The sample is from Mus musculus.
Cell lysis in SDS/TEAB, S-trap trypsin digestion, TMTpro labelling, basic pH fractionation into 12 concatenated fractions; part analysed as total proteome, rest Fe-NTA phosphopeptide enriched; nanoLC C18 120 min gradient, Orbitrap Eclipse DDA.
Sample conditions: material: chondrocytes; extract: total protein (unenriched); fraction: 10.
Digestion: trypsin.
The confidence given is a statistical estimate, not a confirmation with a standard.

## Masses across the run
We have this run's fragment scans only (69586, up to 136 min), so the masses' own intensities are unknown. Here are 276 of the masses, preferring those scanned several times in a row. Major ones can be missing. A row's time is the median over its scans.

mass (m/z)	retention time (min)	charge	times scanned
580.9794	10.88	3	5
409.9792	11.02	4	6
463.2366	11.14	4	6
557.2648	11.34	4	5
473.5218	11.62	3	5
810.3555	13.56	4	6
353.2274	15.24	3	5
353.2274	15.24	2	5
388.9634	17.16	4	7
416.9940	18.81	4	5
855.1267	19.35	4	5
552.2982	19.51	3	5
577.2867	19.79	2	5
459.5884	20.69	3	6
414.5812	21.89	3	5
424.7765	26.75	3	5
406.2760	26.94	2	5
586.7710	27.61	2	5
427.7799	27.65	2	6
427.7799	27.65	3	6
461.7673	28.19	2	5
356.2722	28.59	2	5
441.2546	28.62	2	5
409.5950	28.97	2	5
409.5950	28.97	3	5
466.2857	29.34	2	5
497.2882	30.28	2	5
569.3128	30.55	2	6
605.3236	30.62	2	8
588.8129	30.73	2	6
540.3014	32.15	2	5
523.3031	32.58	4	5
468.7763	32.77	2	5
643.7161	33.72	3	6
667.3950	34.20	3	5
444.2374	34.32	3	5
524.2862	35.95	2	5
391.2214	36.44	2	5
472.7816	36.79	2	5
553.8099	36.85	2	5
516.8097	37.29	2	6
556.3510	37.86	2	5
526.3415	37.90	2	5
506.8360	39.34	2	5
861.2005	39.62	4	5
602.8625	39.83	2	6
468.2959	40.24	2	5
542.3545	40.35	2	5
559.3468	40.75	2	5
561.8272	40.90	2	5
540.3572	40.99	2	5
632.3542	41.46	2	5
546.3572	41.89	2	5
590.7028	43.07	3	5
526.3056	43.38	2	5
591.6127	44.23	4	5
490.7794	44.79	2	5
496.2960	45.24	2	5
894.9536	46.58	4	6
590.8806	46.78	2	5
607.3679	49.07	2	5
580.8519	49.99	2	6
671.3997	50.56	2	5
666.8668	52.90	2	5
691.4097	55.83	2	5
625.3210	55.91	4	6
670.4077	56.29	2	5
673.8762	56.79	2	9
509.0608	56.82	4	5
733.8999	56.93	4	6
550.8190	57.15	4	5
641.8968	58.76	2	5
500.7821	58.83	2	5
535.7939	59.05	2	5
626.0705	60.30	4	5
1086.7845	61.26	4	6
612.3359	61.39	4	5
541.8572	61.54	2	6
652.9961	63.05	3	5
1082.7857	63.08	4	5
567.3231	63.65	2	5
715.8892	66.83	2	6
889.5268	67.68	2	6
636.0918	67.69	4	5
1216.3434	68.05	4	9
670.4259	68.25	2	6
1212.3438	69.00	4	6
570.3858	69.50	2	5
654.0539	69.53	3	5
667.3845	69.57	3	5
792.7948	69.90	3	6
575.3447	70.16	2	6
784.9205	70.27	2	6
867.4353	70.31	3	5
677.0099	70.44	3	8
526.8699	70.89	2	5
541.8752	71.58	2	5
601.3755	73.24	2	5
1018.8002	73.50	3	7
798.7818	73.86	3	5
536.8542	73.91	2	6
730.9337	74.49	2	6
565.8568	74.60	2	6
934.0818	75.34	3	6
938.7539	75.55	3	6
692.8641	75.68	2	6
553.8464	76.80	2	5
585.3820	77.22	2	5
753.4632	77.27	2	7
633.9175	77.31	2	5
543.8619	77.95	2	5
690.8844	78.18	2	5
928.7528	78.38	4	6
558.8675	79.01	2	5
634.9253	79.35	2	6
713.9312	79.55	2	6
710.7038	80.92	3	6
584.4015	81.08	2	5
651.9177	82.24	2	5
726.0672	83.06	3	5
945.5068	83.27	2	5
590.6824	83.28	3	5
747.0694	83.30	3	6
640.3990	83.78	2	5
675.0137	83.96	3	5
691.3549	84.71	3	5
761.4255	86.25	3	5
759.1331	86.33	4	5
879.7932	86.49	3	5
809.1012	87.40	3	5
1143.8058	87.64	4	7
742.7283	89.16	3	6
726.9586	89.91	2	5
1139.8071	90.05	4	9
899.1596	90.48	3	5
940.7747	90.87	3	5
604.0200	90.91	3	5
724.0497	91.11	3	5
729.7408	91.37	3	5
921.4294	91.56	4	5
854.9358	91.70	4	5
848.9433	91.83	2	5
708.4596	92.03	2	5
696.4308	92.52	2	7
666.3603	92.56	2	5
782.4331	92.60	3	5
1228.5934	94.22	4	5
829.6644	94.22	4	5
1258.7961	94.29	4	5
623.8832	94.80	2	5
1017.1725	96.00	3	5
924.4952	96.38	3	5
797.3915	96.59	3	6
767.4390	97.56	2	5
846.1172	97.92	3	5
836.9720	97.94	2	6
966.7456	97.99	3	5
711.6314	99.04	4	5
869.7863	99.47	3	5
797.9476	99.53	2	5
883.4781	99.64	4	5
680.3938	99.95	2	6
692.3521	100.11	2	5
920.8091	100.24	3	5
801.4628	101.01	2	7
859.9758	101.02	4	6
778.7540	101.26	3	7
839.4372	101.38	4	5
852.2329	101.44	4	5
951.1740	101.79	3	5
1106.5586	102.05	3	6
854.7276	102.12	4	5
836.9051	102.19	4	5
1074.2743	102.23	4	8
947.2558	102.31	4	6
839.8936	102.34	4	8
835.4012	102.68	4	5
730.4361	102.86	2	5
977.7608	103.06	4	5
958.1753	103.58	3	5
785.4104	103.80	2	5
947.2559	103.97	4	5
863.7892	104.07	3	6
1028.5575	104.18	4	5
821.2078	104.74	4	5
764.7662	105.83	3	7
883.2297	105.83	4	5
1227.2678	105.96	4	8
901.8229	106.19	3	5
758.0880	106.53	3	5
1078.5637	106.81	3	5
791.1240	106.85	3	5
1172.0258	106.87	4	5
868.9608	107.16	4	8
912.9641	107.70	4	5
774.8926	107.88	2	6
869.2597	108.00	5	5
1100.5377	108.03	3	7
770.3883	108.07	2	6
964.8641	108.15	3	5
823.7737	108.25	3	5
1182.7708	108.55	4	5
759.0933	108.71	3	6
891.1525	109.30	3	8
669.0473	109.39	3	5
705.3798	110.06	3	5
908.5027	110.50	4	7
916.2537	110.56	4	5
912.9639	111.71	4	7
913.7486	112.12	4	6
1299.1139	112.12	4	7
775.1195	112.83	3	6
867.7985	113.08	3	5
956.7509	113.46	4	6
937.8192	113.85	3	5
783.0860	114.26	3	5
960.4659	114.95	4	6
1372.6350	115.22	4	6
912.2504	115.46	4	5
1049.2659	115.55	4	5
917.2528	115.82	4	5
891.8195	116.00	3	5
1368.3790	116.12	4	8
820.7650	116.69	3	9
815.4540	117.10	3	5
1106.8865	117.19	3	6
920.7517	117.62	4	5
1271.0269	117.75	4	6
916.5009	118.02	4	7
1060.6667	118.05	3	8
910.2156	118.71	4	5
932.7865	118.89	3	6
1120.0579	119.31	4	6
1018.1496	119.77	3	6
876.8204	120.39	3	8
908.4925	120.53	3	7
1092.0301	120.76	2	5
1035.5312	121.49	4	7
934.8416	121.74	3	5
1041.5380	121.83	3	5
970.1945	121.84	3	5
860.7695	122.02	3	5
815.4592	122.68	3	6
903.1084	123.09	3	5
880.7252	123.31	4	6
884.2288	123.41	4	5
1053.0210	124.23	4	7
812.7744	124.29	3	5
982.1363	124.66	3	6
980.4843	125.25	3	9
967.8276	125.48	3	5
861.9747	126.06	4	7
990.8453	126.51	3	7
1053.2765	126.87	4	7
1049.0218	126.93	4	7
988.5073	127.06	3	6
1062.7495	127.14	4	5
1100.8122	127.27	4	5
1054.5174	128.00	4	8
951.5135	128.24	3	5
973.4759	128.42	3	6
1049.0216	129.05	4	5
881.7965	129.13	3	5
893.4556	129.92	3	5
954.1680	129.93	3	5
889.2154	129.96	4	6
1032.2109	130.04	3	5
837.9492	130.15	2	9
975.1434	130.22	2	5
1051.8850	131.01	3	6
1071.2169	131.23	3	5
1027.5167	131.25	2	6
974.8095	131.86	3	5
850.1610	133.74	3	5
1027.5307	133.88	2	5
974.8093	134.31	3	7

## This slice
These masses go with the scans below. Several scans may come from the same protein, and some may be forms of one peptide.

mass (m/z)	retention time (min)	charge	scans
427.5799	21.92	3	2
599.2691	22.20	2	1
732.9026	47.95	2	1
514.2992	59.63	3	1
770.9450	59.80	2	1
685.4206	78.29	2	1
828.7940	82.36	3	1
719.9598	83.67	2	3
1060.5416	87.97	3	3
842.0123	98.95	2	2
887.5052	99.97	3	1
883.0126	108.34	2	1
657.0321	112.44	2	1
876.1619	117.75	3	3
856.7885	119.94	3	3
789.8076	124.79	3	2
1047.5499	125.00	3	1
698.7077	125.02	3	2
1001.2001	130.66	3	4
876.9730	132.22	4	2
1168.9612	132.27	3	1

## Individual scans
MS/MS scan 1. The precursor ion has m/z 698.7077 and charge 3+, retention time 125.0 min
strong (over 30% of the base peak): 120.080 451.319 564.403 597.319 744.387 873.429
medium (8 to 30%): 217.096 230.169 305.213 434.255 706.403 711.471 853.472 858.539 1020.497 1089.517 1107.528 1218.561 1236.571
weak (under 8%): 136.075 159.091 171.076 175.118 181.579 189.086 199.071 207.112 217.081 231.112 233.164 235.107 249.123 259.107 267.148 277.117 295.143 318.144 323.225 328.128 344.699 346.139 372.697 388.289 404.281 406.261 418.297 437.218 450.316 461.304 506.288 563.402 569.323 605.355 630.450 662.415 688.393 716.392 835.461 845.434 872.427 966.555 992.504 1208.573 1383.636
Fragment ions: y1 at 451.319 | y2 at 564.403 | y3 at 711.471 | y4 at 858.539 | b1 at 434.255 | b2 at 597.319 | b3 at 744.387 | b4 at 873.429 | b5 at 1020.497 | b6 at 1107.528 | b7 at 1236.571 | b8 at 1383.636 | b6-H2O at 1089.517 | b7-H2O at 1218.561 | a1 at 406.261 | a2 at 569.323 | a3 at 716.392 | a4 at 845.434 | a5 at 992.504 | a7 at 1208.573 | int(SE-CO) at 189.086 | int(SE-H2O) at 199.071 | int(FS-CO) at 207.112 | int(SE) at 217.081 | int(FS-H2O) at 217.096 | int(FS) at 235.107 | int(FE-CO) at 249.123 | int(FE-H2O) at 259.107 | int(FF-CO) at 267.148 | int(FE) at 277.117 | int(FF) at 295.143 | immonium F at 120.080 | immonium Y at 136.075 | whole tag at 305.213
What it could be:
#1 (tmtpro)-EYFEFSEFFLK(tmtpro), probability 0.99
Protein: Importin-8 (Ipo8, Q7TMY7)

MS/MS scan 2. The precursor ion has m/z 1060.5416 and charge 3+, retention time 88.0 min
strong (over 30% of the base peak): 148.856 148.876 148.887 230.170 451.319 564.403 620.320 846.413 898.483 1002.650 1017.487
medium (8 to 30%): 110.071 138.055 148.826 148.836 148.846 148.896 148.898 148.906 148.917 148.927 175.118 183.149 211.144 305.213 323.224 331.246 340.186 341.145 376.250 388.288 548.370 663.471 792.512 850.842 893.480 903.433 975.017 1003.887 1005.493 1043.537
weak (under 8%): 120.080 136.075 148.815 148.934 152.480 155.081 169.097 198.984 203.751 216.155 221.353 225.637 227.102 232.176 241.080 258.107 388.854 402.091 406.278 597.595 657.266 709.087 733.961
Fragment ions: y1 at 451.319 | y2 at 564.403 | y3 at 663.471 | y4 at 792.512 | y6 at 1002.650 | b1 at 376.250 | b3 at 620.320 | b5 at 846.413 | b6 at 903.433 | int(EPL) at 340.186 | whole tag at 305.213
What it could be:
#1 (tmtpro)-AEDPEGTTEQETGGSSAPEPLEVIK(tmtpro), probability 0.90
Protein: Kelch domain-containing protein 4 (Klhdc4, Q921I2)

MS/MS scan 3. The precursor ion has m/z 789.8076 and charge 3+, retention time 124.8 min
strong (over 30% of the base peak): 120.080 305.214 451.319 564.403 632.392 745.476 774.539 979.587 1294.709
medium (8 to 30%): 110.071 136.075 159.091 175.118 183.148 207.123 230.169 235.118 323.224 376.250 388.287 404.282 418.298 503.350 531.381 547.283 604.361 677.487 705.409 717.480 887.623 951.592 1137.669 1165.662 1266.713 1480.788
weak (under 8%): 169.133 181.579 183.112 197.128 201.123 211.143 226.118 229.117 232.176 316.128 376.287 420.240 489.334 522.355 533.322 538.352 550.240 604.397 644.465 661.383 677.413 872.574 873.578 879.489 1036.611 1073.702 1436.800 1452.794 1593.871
Fragment ions: y1 at 451.319 | y2 at 564.403 | y3 at 677.487 | y4 at 774.539 | y5 at 887.623 | y6 at 1073.702 | b1 at 404.282 | b2 at 503.350 | b3 at 632.392 | b4 at 745.476 | b6 at 979.587 | b7 at 1165.662 | b8 at 1294.709 | b9 at 1480.788 | b10 at 1593.871 | a1 at 376.287 | a3 at 604.397 | a4 at 717.480 | a6 at 951.592 | a7 at 1137.669 | a8 at 1266.713 | a9 at 1452.794 | int(LP-CO) at 183.148 | int(VE-CO) at 201.123 | int(PH-CO) at 207.123 | int(LP) at 211.143 | int(VE) at 229.117 | int(PH) at 235.118 | int(WE) at 316.128 | int(PHWE) at 550.240 | immonium H at 110.071 | immonium W at 159.091 | whole tag at 305.214
What it could be:
#1 (tmtpro)-VVELPHWEWLPLLK(tmtpro), probability 0.99
Protein: FAST kinase domain-containing protein 5, mitochondrial (Fastkd5, Q7TMV3)

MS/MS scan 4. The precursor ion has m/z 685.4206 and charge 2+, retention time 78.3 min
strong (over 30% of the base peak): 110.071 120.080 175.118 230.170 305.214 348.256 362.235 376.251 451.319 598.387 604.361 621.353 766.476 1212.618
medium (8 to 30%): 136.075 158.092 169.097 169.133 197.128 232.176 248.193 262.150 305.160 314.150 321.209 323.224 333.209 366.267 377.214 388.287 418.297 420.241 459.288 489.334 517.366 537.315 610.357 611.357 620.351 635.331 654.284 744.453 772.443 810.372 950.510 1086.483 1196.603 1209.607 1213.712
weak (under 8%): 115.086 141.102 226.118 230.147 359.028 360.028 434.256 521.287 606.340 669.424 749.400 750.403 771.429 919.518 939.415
Fragment ions: y1 at 451.319 | y2 at 598.387 | y3 at 669.424 | y4 at 766.476 | b1 at 376.251 | b2 at 489.334 | b3 at 604.361 | b6 at 919.518 | a1 at 348.256 | immonium F at 120.080 | whole tag at 305.214
What it could be:
#1 (tmtpro)-ALDPAFK(tmtpro), probability 0.99
Protein: Laminin subunit beta-1 (Lamb1, P02469)

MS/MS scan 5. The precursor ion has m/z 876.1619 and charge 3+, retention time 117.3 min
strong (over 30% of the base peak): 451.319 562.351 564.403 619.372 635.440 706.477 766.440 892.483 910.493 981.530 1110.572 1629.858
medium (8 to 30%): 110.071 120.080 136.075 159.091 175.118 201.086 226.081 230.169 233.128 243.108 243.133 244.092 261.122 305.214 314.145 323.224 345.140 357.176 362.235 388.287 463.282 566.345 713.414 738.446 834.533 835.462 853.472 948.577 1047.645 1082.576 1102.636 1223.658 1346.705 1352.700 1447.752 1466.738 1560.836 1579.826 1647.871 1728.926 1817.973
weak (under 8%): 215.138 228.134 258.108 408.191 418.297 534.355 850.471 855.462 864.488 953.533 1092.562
Fragment ions: y1 at 451.319 | y2 at 564.403 | y3 at 635.440 | y4 at 706.477 | y5 at 834.533 | y6 at 948.577 | y7 at 1047.645 | b1 at 362.235 | b2 at 463.282 | b3 at 562.351 | b4 at 619.372 | b5 at 766.440 | b6 at 853.472 | b7 at 910.493 | b8 at 981.530 | b9 at 1110.572 | b10 at 1223.658 | b11 at 1352.700 | b12 at 1466.738 | b13 at 1579.826 | y13-NH3 2+ at 850.471 | b6-H2O at 835.462 | b7-H2O at 892.483 | b9-H2O at 1092.562 | a3 at 534.355 | a5 at 738.446 | a8 at 953.533 | a9 at 1082.576 | int(AE) at 201.086 | int(EL-CO) at 215.138 | int(EN-H2O) at 226.081 | int(NL) at 228.134 | int(NQ) at 243.108 | int(EL) at 243.133 | int(EN) at 244.092 | int(GAE) at 258.108 | int(NQA) at 314.145 | int(SGAE) at 345.140 | int(LEN) at 357.176 | immonium F at 120.080 | whole tag at 305.214
What it could be:
#1 (tmtpro)-GTVGFSGAELENLVNQAALK(tmtpro), probability 0.99
Protein: ATP-dependent zinc metalloprotease YME1L1 (Yme1l1, O88967)

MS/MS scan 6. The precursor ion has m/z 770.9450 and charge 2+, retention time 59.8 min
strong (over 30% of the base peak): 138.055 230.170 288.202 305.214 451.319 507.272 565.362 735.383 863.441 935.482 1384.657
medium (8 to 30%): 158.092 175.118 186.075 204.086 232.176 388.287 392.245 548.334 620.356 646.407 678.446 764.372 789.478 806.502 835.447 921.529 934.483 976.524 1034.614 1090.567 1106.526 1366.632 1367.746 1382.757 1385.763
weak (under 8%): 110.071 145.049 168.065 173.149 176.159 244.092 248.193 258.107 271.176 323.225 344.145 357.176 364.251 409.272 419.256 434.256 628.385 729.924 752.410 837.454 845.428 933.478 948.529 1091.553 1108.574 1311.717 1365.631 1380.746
Fragment ions: y1 at 451.319 | y2 at 565.362 | y3 at 678.446 | y4 at 806.502 | y5 at 921.529 | y6 at 1034.614 | b1 at 392.245 | b2 at 507.272 | b3 at 620.356 | b4 at 735.383 | b5 at 863.441 | b6 at 976.524 | b7 at 1090.567 | y2-NH3 at 548.334 | y4-NH3 at 789.478 | b5-H2O at 845.428 | a1 at 364.251 | a5 at 835.447 | a6 at 948.529 | int(DID) at 344.145 | int(IDQ) at 357.176 | whole tag at 305.214
What it could be:
#1 (tmtpro)-SDIDQINK(tmtpro), probability 0.99
Protein: Cyclin-dependent kinase 11B (Cdk11b, P24788)

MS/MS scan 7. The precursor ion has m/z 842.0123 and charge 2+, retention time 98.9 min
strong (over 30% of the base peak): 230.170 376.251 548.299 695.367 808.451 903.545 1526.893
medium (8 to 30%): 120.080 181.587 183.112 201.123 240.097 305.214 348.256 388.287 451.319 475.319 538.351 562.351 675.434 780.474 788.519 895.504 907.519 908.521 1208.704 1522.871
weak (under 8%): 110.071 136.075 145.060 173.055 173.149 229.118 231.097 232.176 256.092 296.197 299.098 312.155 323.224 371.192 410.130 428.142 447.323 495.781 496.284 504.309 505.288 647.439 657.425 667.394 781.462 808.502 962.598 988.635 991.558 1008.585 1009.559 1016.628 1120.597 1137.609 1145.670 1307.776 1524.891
Fragment ions: y1 at 451.319 | y2 at 538.351 | y3 at 667.394 | y4 at 780.474 | y5 at 895.504 | y6 at 1008.585 | y8 at 1208.704 | y9 at 1307.776 | b1 at 376.251 | b2 at 475.319 | b3 at 562.351 | b4 at 675.434 | b5 at 788.519 | b6 at 903.545 | b7 at 1016.628 | b8 at 1145.670 | y6-NH3 at 991.558 | y6-NH3 2+ at 496.284 | b4-H2O at 657.425 | a1 at 348.256 | a2 at 447.323 | a4 at 647.439 | a7 at 988.635 | whole tag at 305.214
What it could be:
#1 (tmtpro)-AVSLIDLESK(tmtpro), probability 0.99
Protein: Epidermal growth factor receptor kinase substrate 8 (Eps8, Q08509)

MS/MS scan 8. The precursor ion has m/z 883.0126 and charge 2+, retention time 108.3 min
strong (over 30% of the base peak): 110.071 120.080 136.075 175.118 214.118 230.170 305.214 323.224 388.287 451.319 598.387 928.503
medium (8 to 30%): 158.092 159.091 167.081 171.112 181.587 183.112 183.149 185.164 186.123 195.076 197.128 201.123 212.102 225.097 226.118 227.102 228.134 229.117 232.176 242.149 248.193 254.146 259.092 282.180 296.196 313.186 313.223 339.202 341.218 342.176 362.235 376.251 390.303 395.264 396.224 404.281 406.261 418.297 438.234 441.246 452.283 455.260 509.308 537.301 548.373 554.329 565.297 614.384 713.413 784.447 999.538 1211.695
Fragment ions: y1 at 451.319 | y2 at 598.387 | y3 at 713.413 | y4 at 784.447 | y6 at 928.503 | y7 at 999.538 | y9 at 1211.695 | b2 at 214.118 | b3 at 313.186 | b5 at 441.246 | b6 at 554.329 | b6-NH3 at 537.301 | a2 at 186.123 | int(VAG) at 228.134 | int(AGL) at 242.149 | int(VAGL) at 341.218 | int(NVAG) at 342.176 | immonium F at 120.080 | whole tag at 305.214
What it could be:
#1 VNVAGLVLAGSADFK(tmtpro), probability 0.99
Protein: Eukaryotic peptide chain release factor subunit 1 (Etf1, Q8BWY3)

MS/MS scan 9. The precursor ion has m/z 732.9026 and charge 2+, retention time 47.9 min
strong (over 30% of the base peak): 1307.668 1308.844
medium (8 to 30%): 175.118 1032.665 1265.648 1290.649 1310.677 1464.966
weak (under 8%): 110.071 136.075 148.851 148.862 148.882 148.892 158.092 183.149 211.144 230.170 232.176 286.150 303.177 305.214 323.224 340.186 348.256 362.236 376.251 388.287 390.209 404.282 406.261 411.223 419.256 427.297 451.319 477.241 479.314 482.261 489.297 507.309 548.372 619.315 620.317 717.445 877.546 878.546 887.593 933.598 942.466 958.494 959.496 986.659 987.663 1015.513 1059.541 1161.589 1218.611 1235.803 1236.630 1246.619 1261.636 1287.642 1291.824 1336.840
Fragment ions: y1 at 175.118 | y3 at 303.177 | y4 at 390.209 | y5 at 477.241 | y7 at 619.315 | y10 at 958.494 | y11 at 1059.541 | b1 at 406.261 | b2 at 507.309 | b4 at 717.445 | y1-NH3 at 158.092 | y3-NH3 at 286.150 | b2-H2O at 489.297 | a2 at 479.314 | whole tag at 305.214
What it could be:
#1 (tmtpro)-TTPIEAASSGAR, probability 0.90
Protein: Hematopoietic lineage cell-specific protein (Hcls1, P49710)

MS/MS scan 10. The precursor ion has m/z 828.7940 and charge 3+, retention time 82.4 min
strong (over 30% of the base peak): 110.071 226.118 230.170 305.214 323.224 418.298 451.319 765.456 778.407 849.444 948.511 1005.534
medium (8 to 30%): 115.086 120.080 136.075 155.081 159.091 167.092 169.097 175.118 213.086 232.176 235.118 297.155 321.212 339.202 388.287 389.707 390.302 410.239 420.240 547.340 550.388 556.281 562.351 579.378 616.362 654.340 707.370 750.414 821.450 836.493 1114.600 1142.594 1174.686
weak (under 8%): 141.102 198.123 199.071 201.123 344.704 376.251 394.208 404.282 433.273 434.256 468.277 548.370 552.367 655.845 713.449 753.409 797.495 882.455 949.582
Fragment ions: y1 at 451.319 | y2 at 579.378 | y3 at 765.456 | y4 at 836.493 | y5 at 949.582 | y7 at 1174.686 | b1 at 418.298 | b2 at 547.340 | b3 at 707.370 | b4 at 778.407 | b5 at 849.444 | b6 at 948.511 | b7 at 1005.534 | b8 at 1142.594 | b10 2+ at 655.845 | y2-NH3 at 562.351 | y4-NH3 2+ at 410.239 | a1 at 390.302 | a4 at 750.414 | a5 at 821.450 | a8 at 1114.600 | int(PA-CO) at 141.102 | int(PA) at 169.097 | int(PQ-CO) at 198.123 | int(PQ) at 226.118 | int(HP) at 235.118 | int(APQ) at 297.155 | int(PQI) at 339.202 | int(PAPQ) at 394.208 | immonium H at 110.071 | immonium W at 159.091 | whole tag at 305.214
What it could be:
#1 (tmtpro)-LEC(cam)AAVGHPAPQIAWQK(tmtpro), probability 0.99
Protein: Leucine-rich repeats and immunoglobulin-like domains protein 3 (Lrig3, Q6P1C6)

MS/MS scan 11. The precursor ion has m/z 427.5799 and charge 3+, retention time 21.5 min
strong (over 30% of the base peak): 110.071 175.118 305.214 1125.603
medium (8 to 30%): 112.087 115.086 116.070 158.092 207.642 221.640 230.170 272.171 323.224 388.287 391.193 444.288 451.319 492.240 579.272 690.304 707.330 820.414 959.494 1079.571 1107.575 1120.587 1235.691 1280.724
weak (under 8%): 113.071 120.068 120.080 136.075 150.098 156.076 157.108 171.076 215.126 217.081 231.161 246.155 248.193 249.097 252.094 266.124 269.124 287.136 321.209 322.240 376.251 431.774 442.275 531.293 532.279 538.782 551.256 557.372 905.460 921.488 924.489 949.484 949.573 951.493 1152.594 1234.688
Fragment ions: y1 at 175.118 | y3 at 391.193 | y4 at 492.240 | y5 at 579.272 | y6 at 707.330 | y7 at 820.414 | b1 2+ at 231.161 | y1-H2O at 157.108 | y1-NH3 at 158.092 | y2-NH3 at 287.136 | y6-NH3 at 690.304 | b2-NH3 at 557.372 | parent at 1280.724 | immonium R-NH3 at 112.087 | whole tag at 305.214
What it could be:
#1 (tmtpro)-RLQSTSER, probability 0.99
Protein: ATP-dependent zinc metalloprotease YME1L1 (Yme1l1, O88967)

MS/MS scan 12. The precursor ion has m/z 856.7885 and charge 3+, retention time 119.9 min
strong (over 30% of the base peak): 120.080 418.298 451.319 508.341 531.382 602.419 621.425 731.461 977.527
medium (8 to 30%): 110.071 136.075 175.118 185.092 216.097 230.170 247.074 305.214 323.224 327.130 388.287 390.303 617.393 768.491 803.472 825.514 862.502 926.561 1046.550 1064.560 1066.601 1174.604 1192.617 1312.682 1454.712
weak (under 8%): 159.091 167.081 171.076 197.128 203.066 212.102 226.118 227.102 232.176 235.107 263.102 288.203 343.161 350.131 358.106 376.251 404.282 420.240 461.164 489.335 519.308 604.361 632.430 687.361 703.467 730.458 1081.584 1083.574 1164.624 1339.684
Fragment ions: y1 at 451.319 | y2 at 508.341 | y3 at 621.425 | y4 at 768.491 | y5 at 825.514 | y6 at 926.561 | b1 at 418.298 | b2 at 531.382 | b3 at 602.419 | b4 at 731.461 | b5 at 862.502 | b6 at 977.527 | b7 at 1064.560 | b8 at 1192.617 | b9 at 1339.684 | b10 at 1454.712 | b7-H2O at 1046.550 | b8-H2O at 1174.604 | a1 at 390.303 | a4 at 703.467 | a8 at 1164.624 | int(DS) at 203.066 | int(SQ) at 216.097 | int(FD-CO) at 235.107 | int(MD) at 247.074 | int(FD) at 263.102 | immonium F at 120.080 | whole tag at 305.214
What it could be:
#1 (tmtpro)-LLAEMDSQFDSTTGFLGK(tmtpro), probability 0.99
Protein: BET1 homolog (Bet1, O35623)

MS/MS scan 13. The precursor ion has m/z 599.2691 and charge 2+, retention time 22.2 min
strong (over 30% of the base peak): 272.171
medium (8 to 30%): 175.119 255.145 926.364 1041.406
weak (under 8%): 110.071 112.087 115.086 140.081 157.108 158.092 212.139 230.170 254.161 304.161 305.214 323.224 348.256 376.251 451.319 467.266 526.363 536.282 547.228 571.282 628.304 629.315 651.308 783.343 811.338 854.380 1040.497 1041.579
Fragment ions: y1 at 175.119 | y2 at 272.171 | y4 at 547.228 | b1 at 376.251 | b2 at 536.282 | b3 at 651.308 | b4 at 811.338 | b5 at 926.364 | y1-H2O at 157.108 | y1-NH3 at 158.092 | y2-H2O at 254.161 | y2-NH3 at 255.145 | a1 at 348.256 | a4 at 783.343 | immonium R-NH3 at 112.087 | whole tag at 305.214
What it could be:
#1 (tmtpro)-AC(cam)DC(cam)DPR, probability 0.99
Protein: Laminin subunit beta-1 (Lamb1, P02469) (or a close relative)

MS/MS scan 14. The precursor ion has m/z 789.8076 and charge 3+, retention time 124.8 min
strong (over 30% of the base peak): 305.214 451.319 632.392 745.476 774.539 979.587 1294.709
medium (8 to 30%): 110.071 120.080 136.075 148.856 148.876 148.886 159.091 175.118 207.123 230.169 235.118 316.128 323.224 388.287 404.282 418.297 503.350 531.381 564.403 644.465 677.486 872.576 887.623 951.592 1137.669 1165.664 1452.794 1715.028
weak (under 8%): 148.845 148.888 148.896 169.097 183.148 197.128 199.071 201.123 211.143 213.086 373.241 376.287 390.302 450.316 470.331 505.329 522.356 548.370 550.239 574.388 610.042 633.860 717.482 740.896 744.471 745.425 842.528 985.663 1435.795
Same precursor as scan 3 and at about the same time. The peaks in common include scan 3's b6, b7, b8, y1, y2, y3, y4 and y5.
Fragment ions: y1 at 451.319 | y2 at 564.403 | y3 at 677.486 | y4 at 774.539 | y5 at 887.623 | b1 at 404.282 | b2 at 503.350 | b3 at 632.392 | b4 at 745.476 | b5 at 842.528 | b6 at 979.587 | b7 at 1165.664 | b8 at 1294.709 | b9 2+ at 740.896 | a1 at 376.287 | a4 at 717.482 | a6 at 951.592 | a7 at 1137.669 | int(LP-CO) at 183.148 | int(PH-CO) at 207.123 | int(LP) at 211.143 | int(PH) at 235.118 | int(WE) at 316.128 | int(PHWE) at 550.239 | immonium H at 110.071 | immonium W at 159.091 | whole tag at 305.214
What it could be:
#1 (tmtpro)-VVELPHWEWLPLLK(tmtpro), probability 0.99
Protein: FAST kinase domain-containing protein 5, mitochondrial (Fastkd5, Q7TMV3)

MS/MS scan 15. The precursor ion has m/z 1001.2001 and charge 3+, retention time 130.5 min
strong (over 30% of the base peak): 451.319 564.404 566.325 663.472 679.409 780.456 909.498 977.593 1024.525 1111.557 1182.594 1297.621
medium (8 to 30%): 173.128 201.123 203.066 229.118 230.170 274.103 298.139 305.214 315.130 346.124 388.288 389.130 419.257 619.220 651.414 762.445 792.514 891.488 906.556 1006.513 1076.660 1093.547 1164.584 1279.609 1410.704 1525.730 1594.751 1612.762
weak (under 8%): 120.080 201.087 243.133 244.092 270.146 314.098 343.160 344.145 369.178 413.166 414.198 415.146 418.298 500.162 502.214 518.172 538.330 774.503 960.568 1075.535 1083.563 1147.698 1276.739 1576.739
Fragment ions: y1 at 451.319 | y2 at 564.404 | y3 at 663.472 | y4 at 792.514 | y5 at 906.556 | y6 at 977.593 | y7 at 1076.660 | y8 at 1147.698 | y9 at 1276.739 | b1 at 419.257 | b2 at 566.325 | b3 at 679.409 | b4 at 780.456 | b5 at 909.498 | b6 at 1024.525 | b7 at 1111.557 | b8 at 1182.594 | b9 at 1297.621 | b10 at 1410.704 | b11 at 1525.730 | b12 at 1612.762 | y4-H2O at 774.503 | y6-NH3 at 960.568 | b4-H2O at 762.445 | b5-H2O at 891.488 | b6-H2O at 1006.513 | b7-H2O at 1093.547 | b8-H2O at 1164.584 | b9-H2O at 1279.609 | b12-H2O at 1594.751 | a2 at 538.330 | a3 at 651.414 | a7 at 1083.563 | int(SI-CO) at 173.128 | int(EA) at 201.087 | int(SI) at 201.123 | int(DS) at 203.066 | int(DL) at 229.118 | int(IE) at 243.133 | int(NE) at 244.092 | int(DSA) at 274.103 | int(ANE) at 315.130 | int(NEV) at 343.160 | int(DLD) at 344.145 | int(TED) at 346.124 | int(DSAD) at 389.130 | int(VANE) at 414.198 | immonium F at 120.080 | whole tag at 305.214
What it could be:
#1 (tmtpro)-NFLTEDSADLDSIEAVANEVLK(tmtpro), probability 0.99
Protein: Laminin subunit beta-1 (Lamb1, P02469)

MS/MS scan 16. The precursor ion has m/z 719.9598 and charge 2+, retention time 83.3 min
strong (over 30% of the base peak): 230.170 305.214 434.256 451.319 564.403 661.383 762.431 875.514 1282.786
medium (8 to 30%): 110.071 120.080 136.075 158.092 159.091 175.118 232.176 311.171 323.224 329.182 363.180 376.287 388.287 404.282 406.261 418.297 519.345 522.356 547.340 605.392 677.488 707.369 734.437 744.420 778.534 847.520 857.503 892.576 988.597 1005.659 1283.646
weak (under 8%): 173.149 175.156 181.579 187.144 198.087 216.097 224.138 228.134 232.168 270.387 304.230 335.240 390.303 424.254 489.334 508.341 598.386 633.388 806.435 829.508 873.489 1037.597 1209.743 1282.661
Fragment ions: y1 at 451.319 | y2 at 564.403 | y3 at 677.488 | y4 at 778.534 | y5 at 892.576 | y6 at 1005.659 | b1 at 434.256 | b2 at 547.340 | b3 at 661.383 | b4 at 762.431 | b5 at 875.514 | b6 at 988.597 | b4-H2O at 744.420 | b5-H2O at 857.503 | a1 at 406.261 | a2 at 519.345 | a3 at 633.388 | a4 at 734.437 | a5 at 847.520 | int(NT-H2O) at 198.087 | int(NT) at 216.097 | int(IN) at 228.134 | int(INT-H2O) at 311.171 | int(INT) at 329.182 | whole tag at 305.214
What it could be:
#1 (tmtpro)-EINTILK(tmtpro), probability 0.99
Protein: Cyclin-dependent kinase 11B (Cdk11b, P24788)

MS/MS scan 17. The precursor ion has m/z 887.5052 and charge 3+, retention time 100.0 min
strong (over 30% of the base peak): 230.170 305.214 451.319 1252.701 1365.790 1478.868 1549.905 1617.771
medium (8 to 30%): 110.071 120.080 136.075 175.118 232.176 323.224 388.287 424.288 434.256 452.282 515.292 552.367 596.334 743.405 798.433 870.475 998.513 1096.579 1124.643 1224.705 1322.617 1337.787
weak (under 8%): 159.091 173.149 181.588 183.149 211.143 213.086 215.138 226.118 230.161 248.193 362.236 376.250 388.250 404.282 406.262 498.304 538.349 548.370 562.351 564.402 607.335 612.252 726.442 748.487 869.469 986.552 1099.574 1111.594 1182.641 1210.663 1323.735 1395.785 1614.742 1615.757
Fragment ions: y1 at 451.319 | y2 at 552.367 | y4 at 798.433 | y5 at 869.469 | y6 at 998.513 | y7 at 1111.594 | y8 at 1182.641 | b1 at 434.256 | b3 2+ at 498.304 | b4 at 1124.643 | b5 at 1252.701 | b6 at 1365.790 | b7 at 1478.868 | b8 at 1549.905 | a1 at 406.262 | a5 at 1224.705 | a6 at 1337.787 | int(K(tmtpro)E) at 562.351 | whole tag at 305.214 | y5 isotope at 870.475
What it could be:
#1 (tmtpro)-EK(tmtpro)EEQILALEADMTK(tmtpro), probability 0.99
Protein: Angiomotin-like protein 2 (Amotl2, Q8K371)

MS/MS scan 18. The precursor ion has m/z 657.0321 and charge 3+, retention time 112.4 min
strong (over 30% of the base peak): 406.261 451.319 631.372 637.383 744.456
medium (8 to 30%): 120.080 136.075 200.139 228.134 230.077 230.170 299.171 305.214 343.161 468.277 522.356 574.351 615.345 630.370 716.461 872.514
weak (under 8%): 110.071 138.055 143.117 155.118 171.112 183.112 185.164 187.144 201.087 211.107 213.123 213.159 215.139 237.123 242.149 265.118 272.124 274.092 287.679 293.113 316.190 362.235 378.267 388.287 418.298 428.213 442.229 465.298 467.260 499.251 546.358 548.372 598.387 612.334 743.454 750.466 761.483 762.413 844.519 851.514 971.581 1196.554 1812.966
Fragment ions: y1 at 451.319 | y2 at 522.356 | y3 at 637.383 | y4 at 750.466 | y5 at 851.514 | b2 at 228.134 | b3 at 299.171 | b4 at 428.213 | b5 at 499.251 | b6 at 612.334 | b2-NH3 at 211.107 | a2 at 200.139 | int(AEA) at 272.124 | immonium Y at 136.075 | whole tag at 305.214
What it could be:
#1 NLAEALLTYETLDAK(tmtpro), probability 0.99
Protein: ATP-dependent zinc metalloprotease YME1L1 (Yme1l1, O88967)

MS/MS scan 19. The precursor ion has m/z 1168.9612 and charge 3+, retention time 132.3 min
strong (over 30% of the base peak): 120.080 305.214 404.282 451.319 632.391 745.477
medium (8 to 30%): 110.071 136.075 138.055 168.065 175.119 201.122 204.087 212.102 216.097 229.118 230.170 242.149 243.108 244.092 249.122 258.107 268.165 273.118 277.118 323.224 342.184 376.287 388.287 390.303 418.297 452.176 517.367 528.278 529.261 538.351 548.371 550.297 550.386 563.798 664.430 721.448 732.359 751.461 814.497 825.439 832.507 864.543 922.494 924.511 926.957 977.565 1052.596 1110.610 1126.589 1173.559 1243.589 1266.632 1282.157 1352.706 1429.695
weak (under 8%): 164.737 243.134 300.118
Fragment ions: y1 at 451.319 | y2 at 550.386 | y3 at 664.430 | y4 at 751.461 | y5 at 864.543 | b1 at 418.297 | b2 at 517.367 | b3 at 632.391 | b4 at 745.477 | b5 at 832.507 | b7 at 1052.596 | b10 at 1352.706 | b5-H2O at 814.497 | b6-H2O at 977.565 | a1 at 390.303 | int(IS) at 201.122 | int(EN-CO) at 216.097 | int(DI) at 229.118 | int(NQ) at 243.108 | int(IE) at 243.134 | int(EN) at 244.092 | immonium F at 120.080 | immonium Y at 136.075 | whole tag at 305.214
What it could be:
#1 (tmtpro)-LVDISYGGENGFNQAIELSTEVLSNVK(tmtpro), probability 0.90
Protein: Eukaryotic peptide chain release factor subunit 1 (Etf1, Q8BWY3)

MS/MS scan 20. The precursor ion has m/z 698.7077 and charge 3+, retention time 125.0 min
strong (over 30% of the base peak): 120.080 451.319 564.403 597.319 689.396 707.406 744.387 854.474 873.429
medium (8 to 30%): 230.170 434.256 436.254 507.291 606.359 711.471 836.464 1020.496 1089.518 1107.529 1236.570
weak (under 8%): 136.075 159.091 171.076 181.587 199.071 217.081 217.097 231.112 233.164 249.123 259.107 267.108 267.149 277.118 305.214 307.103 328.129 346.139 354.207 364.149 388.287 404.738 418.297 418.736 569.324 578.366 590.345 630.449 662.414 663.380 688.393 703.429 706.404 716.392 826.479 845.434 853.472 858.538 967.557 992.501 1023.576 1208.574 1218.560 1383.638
The same precursor as scan 1 and at about the same time. Recurring here: that scan's b5, b6, b7, b8, y1, y2, y3 and y4.
Fragment ions: y1 at 451.319 | y2 at 564.403 | y3 at 711.471 | y4 at 858.538 | b1 at 434.256 | b2 at 597.319 | b3 at 744.387 | b4 at 873.429 | b5 at 1020.496 | b6 at 1107.529 | b7 at 1236.570 | b8 at 1383.638 | b6-H2O at 1089.518 | b7-H2O at 1218.560 | a2 at 569.324 | a3 at 716.392 | a4 at 845.434 | a5 at 992.501 | a7 at 1208.574 | int(SE-H2O) at 199.071 | int(SE) at 217.081 | int(FE-CO) at 249.123 | int(FE-H2O) at 259.107 | int(FE) at 277.118 | int(EFS-H2O) at 346.139 | int(EFS) at 364.149 | immonium F at 120.080 | immonium Y at 136.075 | whole tag at 305.214
What it could be:
#1 (tmtpro)-EYFEFSEFFLK(tmtpro), probability 0.99
Protein: Importin-8 (Ipo8, Q7TMY7)

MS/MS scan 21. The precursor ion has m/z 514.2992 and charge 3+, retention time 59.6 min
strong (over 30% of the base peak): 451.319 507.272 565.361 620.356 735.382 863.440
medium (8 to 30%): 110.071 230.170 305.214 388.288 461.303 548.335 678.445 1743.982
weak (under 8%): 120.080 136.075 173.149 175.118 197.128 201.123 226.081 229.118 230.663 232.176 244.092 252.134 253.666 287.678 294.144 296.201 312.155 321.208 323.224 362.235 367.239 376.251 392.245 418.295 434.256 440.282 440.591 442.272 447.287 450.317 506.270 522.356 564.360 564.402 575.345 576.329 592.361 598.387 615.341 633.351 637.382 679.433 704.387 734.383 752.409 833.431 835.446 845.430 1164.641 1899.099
The same neutral mass as scan 6, at another charge and at about the same time. Recurring here: that scan's b1, b2, b3, b4, b5, y1, y2 and y3.
Fragment ions: y1 at 451.319 | y2 at 565.361 | y3 at 678.445 | b1 at 392.245 | b2 at 507.272 | b3 at 620.356 | b4 at 735.382 | b5 at 863.440 | y2-NH3 at 548.335 | b5-H2O at 845.430 | a3 at 592.361 | a5 at 835.446 | int(DI-CO) at 201.123 | int(DI) at 229.118 | int(DQ) at 244.092 | whole tag at 305.214
What it could be:
#1 (tmtpro)-SDIDQINK(tmtpro), probability 0.99
Protein: Cyclin-dependent kinase 11B (Cdk11b, P24788)

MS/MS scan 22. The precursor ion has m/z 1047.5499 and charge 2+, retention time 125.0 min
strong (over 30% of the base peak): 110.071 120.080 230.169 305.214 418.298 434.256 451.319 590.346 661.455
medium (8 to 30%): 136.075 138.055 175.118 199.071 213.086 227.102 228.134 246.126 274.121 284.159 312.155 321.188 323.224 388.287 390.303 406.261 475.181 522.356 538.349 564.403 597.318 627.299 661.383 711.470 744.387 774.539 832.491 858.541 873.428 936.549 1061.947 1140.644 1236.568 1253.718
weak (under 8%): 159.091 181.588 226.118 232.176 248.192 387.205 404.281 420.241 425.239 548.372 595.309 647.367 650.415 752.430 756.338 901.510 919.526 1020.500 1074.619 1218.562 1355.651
Same neutral mass as scan 1, at another charge and at about the same time. Recurring here: that scan's b3, b4, b5, b7, y1, y2, y3 and y4.
Fragment ions: y1 at 451.319 | y2 at 564.403 | y3 at 711.470 | y4 at 858.541 | y6 at 1074.619 | b1 at 434.256 | b2 at 597.318 | b3 at 744.387 | b4 at 873.428 | b5 at 1020.500 | b7 at 1236.568 | b7-H2O at 1218.562 | a1 at 406.261 | immonium F at 120.080 | immonium Y at 136.075 | whole tag at 305.214
What it could be:
#1 (tmtpro)-EYFEFSEFFLK(tmtpro), probability 0.90
Protein: Importin-8 (Ipo8, Q7TMY7)

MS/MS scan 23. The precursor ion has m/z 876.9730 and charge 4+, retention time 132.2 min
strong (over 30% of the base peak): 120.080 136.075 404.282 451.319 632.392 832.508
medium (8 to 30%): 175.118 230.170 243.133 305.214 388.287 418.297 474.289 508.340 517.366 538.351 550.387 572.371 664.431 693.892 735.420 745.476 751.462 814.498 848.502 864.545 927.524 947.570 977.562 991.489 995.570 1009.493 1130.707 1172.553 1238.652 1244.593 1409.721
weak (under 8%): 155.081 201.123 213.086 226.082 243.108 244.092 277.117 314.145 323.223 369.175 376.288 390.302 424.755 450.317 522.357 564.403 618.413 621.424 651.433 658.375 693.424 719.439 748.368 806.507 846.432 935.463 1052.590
Same neutral mass as scan 19, in a different charge state and at about the same time. Recurring here: that scan's b4, b5, b7, y1, y2, y3, y4 and y5.
Fragment ions: y1 at 451.319 | y2 at 550.387 | y3 at 664.431 | y4 at 751.462 | y5 at 864.545 | b1 at 418.297 | b2 at 517.366 | b3 at 632.392 | b4 at 745.476 | b5 at 832.508 | b6 at 995.570 | b7 at 1052.590 | b9 at 1238.652 | b11 at 1409.721 | b5-H2O at 814.498 | b6-H2O at 977.562 | a1 at 390.302 | int(IS) at 201.123 | int(EN-H2O) at 226.082 | int(NQ) at 243.108 | int(IE) at 243.133 | int(EN) at 244.092 | int(NQA) at 314.145 | immonium F at 120.080 | immonium Y at 136.075 | whole tag at 305.214
What it could be:
#1 (tmtpro)-LVDISYGGENGFNQAIELSTEVLSNVK(tmtpro), probability 0.99
Protein: Eukaryotic peptide chain release factor subunit 1 (Etf1, Q8BWY3)

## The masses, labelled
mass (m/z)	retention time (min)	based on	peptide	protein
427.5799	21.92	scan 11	(tmtpro)-RLQSTSER	Yme1l1
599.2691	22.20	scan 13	(tmtpro)-AC(cam)DC(cam)DPR	Lamb1 (or a close relative)
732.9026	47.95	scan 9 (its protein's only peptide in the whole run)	(tmtpro)-TTPIEAASSGAR	Hcls1 (rests on one peptide)
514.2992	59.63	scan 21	(tmtpro)-SDIDQINK(tmtpro)	Cdk11b
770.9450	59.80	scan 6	(tmtpro)-SDIDQINK(tmtpro)	Cdk11b
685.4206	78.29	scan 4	(tmtpro)-ALDPAFK(tmtpro)	Lamb1
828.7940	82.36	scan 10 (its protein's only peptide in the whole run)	(tmtpro)-LEC(cam)AAVGHPAPQIAWQK(tmtpro)	Lrig3 (rests on one peptide)
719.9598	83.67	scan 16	(tmtpro)-EINTILK(tmtpro)	Cdk11b
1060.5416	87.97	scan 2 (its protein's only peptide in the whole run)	(tmtpro)-AEDPEGTTEQETGGSSAPEPLEVIK(tmtpro)	Klhdc4 (rests on one peptide)
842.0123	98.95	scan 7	(tmtpro)-AVSLIDLESK(tmtpro)	Eps8
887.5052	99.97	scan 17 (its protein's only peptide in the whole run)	(tmtpro)-EK(tmtpro)EEQILALEADMTK(tmtpro)	Amotl2 (rests on one peptide)
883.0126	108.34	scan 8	VNVAGLVLAGSADFK(tmtpro)	Etf1
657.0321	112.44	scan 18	NLAEALLTYETLDAK(tmtpro)	Yme1l1
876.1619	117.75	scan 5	(tmtpro)-GTVGFSGAELENLVNQAALK(tmtpro)	Yme1l1
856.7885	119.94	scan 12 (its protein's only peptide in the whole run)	(tmtpro)-LLAEMDSQFDSTTGFLGK(tmtpro)	Bet1 (rests on one peptide)
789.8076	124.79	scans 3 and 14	(tmtpro)-VVELPHWEWLPLLK(tmtpro)	Fastkd5
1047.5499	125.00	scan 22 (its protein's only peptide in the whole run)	(tmtpro)-EYFEFSEFFLK(tmtpro)	Ipo8 (rests on one peptide)
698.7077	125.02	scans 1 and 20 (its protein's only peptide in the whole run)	(tmtpro)-EYFEFSEFFLK(tmtpro)	Ipo8 (rests on one peptide)
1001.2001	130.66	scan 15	(tmtpro)-NFLTEDSADLDSIEAVANEVLK(tmtpro)	Lamb1
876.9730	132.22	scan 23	(tmtpro)-LVDISYGGENGFNQAIELSTEVLSNVK(tmtpro)	Etf1
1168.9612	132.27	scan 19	(tmtpro)-LVDISYGGENGFNQAIELSTEVLSNVK(tmtpro)	Etf1

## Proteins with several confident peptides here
- Scans 4, 13 and 15: 3 peptides of Laminin subunit beta-1 (Lamb1, P02469). These scans cover residues 209-215, 1131-1137 and 1509-1530 of its 1786 residues. 1 of the peptides could also come from a close relative.
- Scans 5, 11 and 18: 3 peptides of ATP-dependent zinc metalloprotease YME1L1 (Yme1l1, O88967). These scans cover residues 159-166, 479-498 and 687-701 of its 715 residues.
- Scans 6, 16 and 21: 2 peptides of Cyclin-dependent kinase 11B (Cdk11b, P24788). These scans cover residues 474-480 and 631-638 of its 784 residues.
- Scans 8, 19 and 23: 2 peptides of Eukaryotic peptide chain release factor subunit 1 (Etf1, Q8BWY3). These scans cover residues 219-233 and 253-279 of its 437 residues.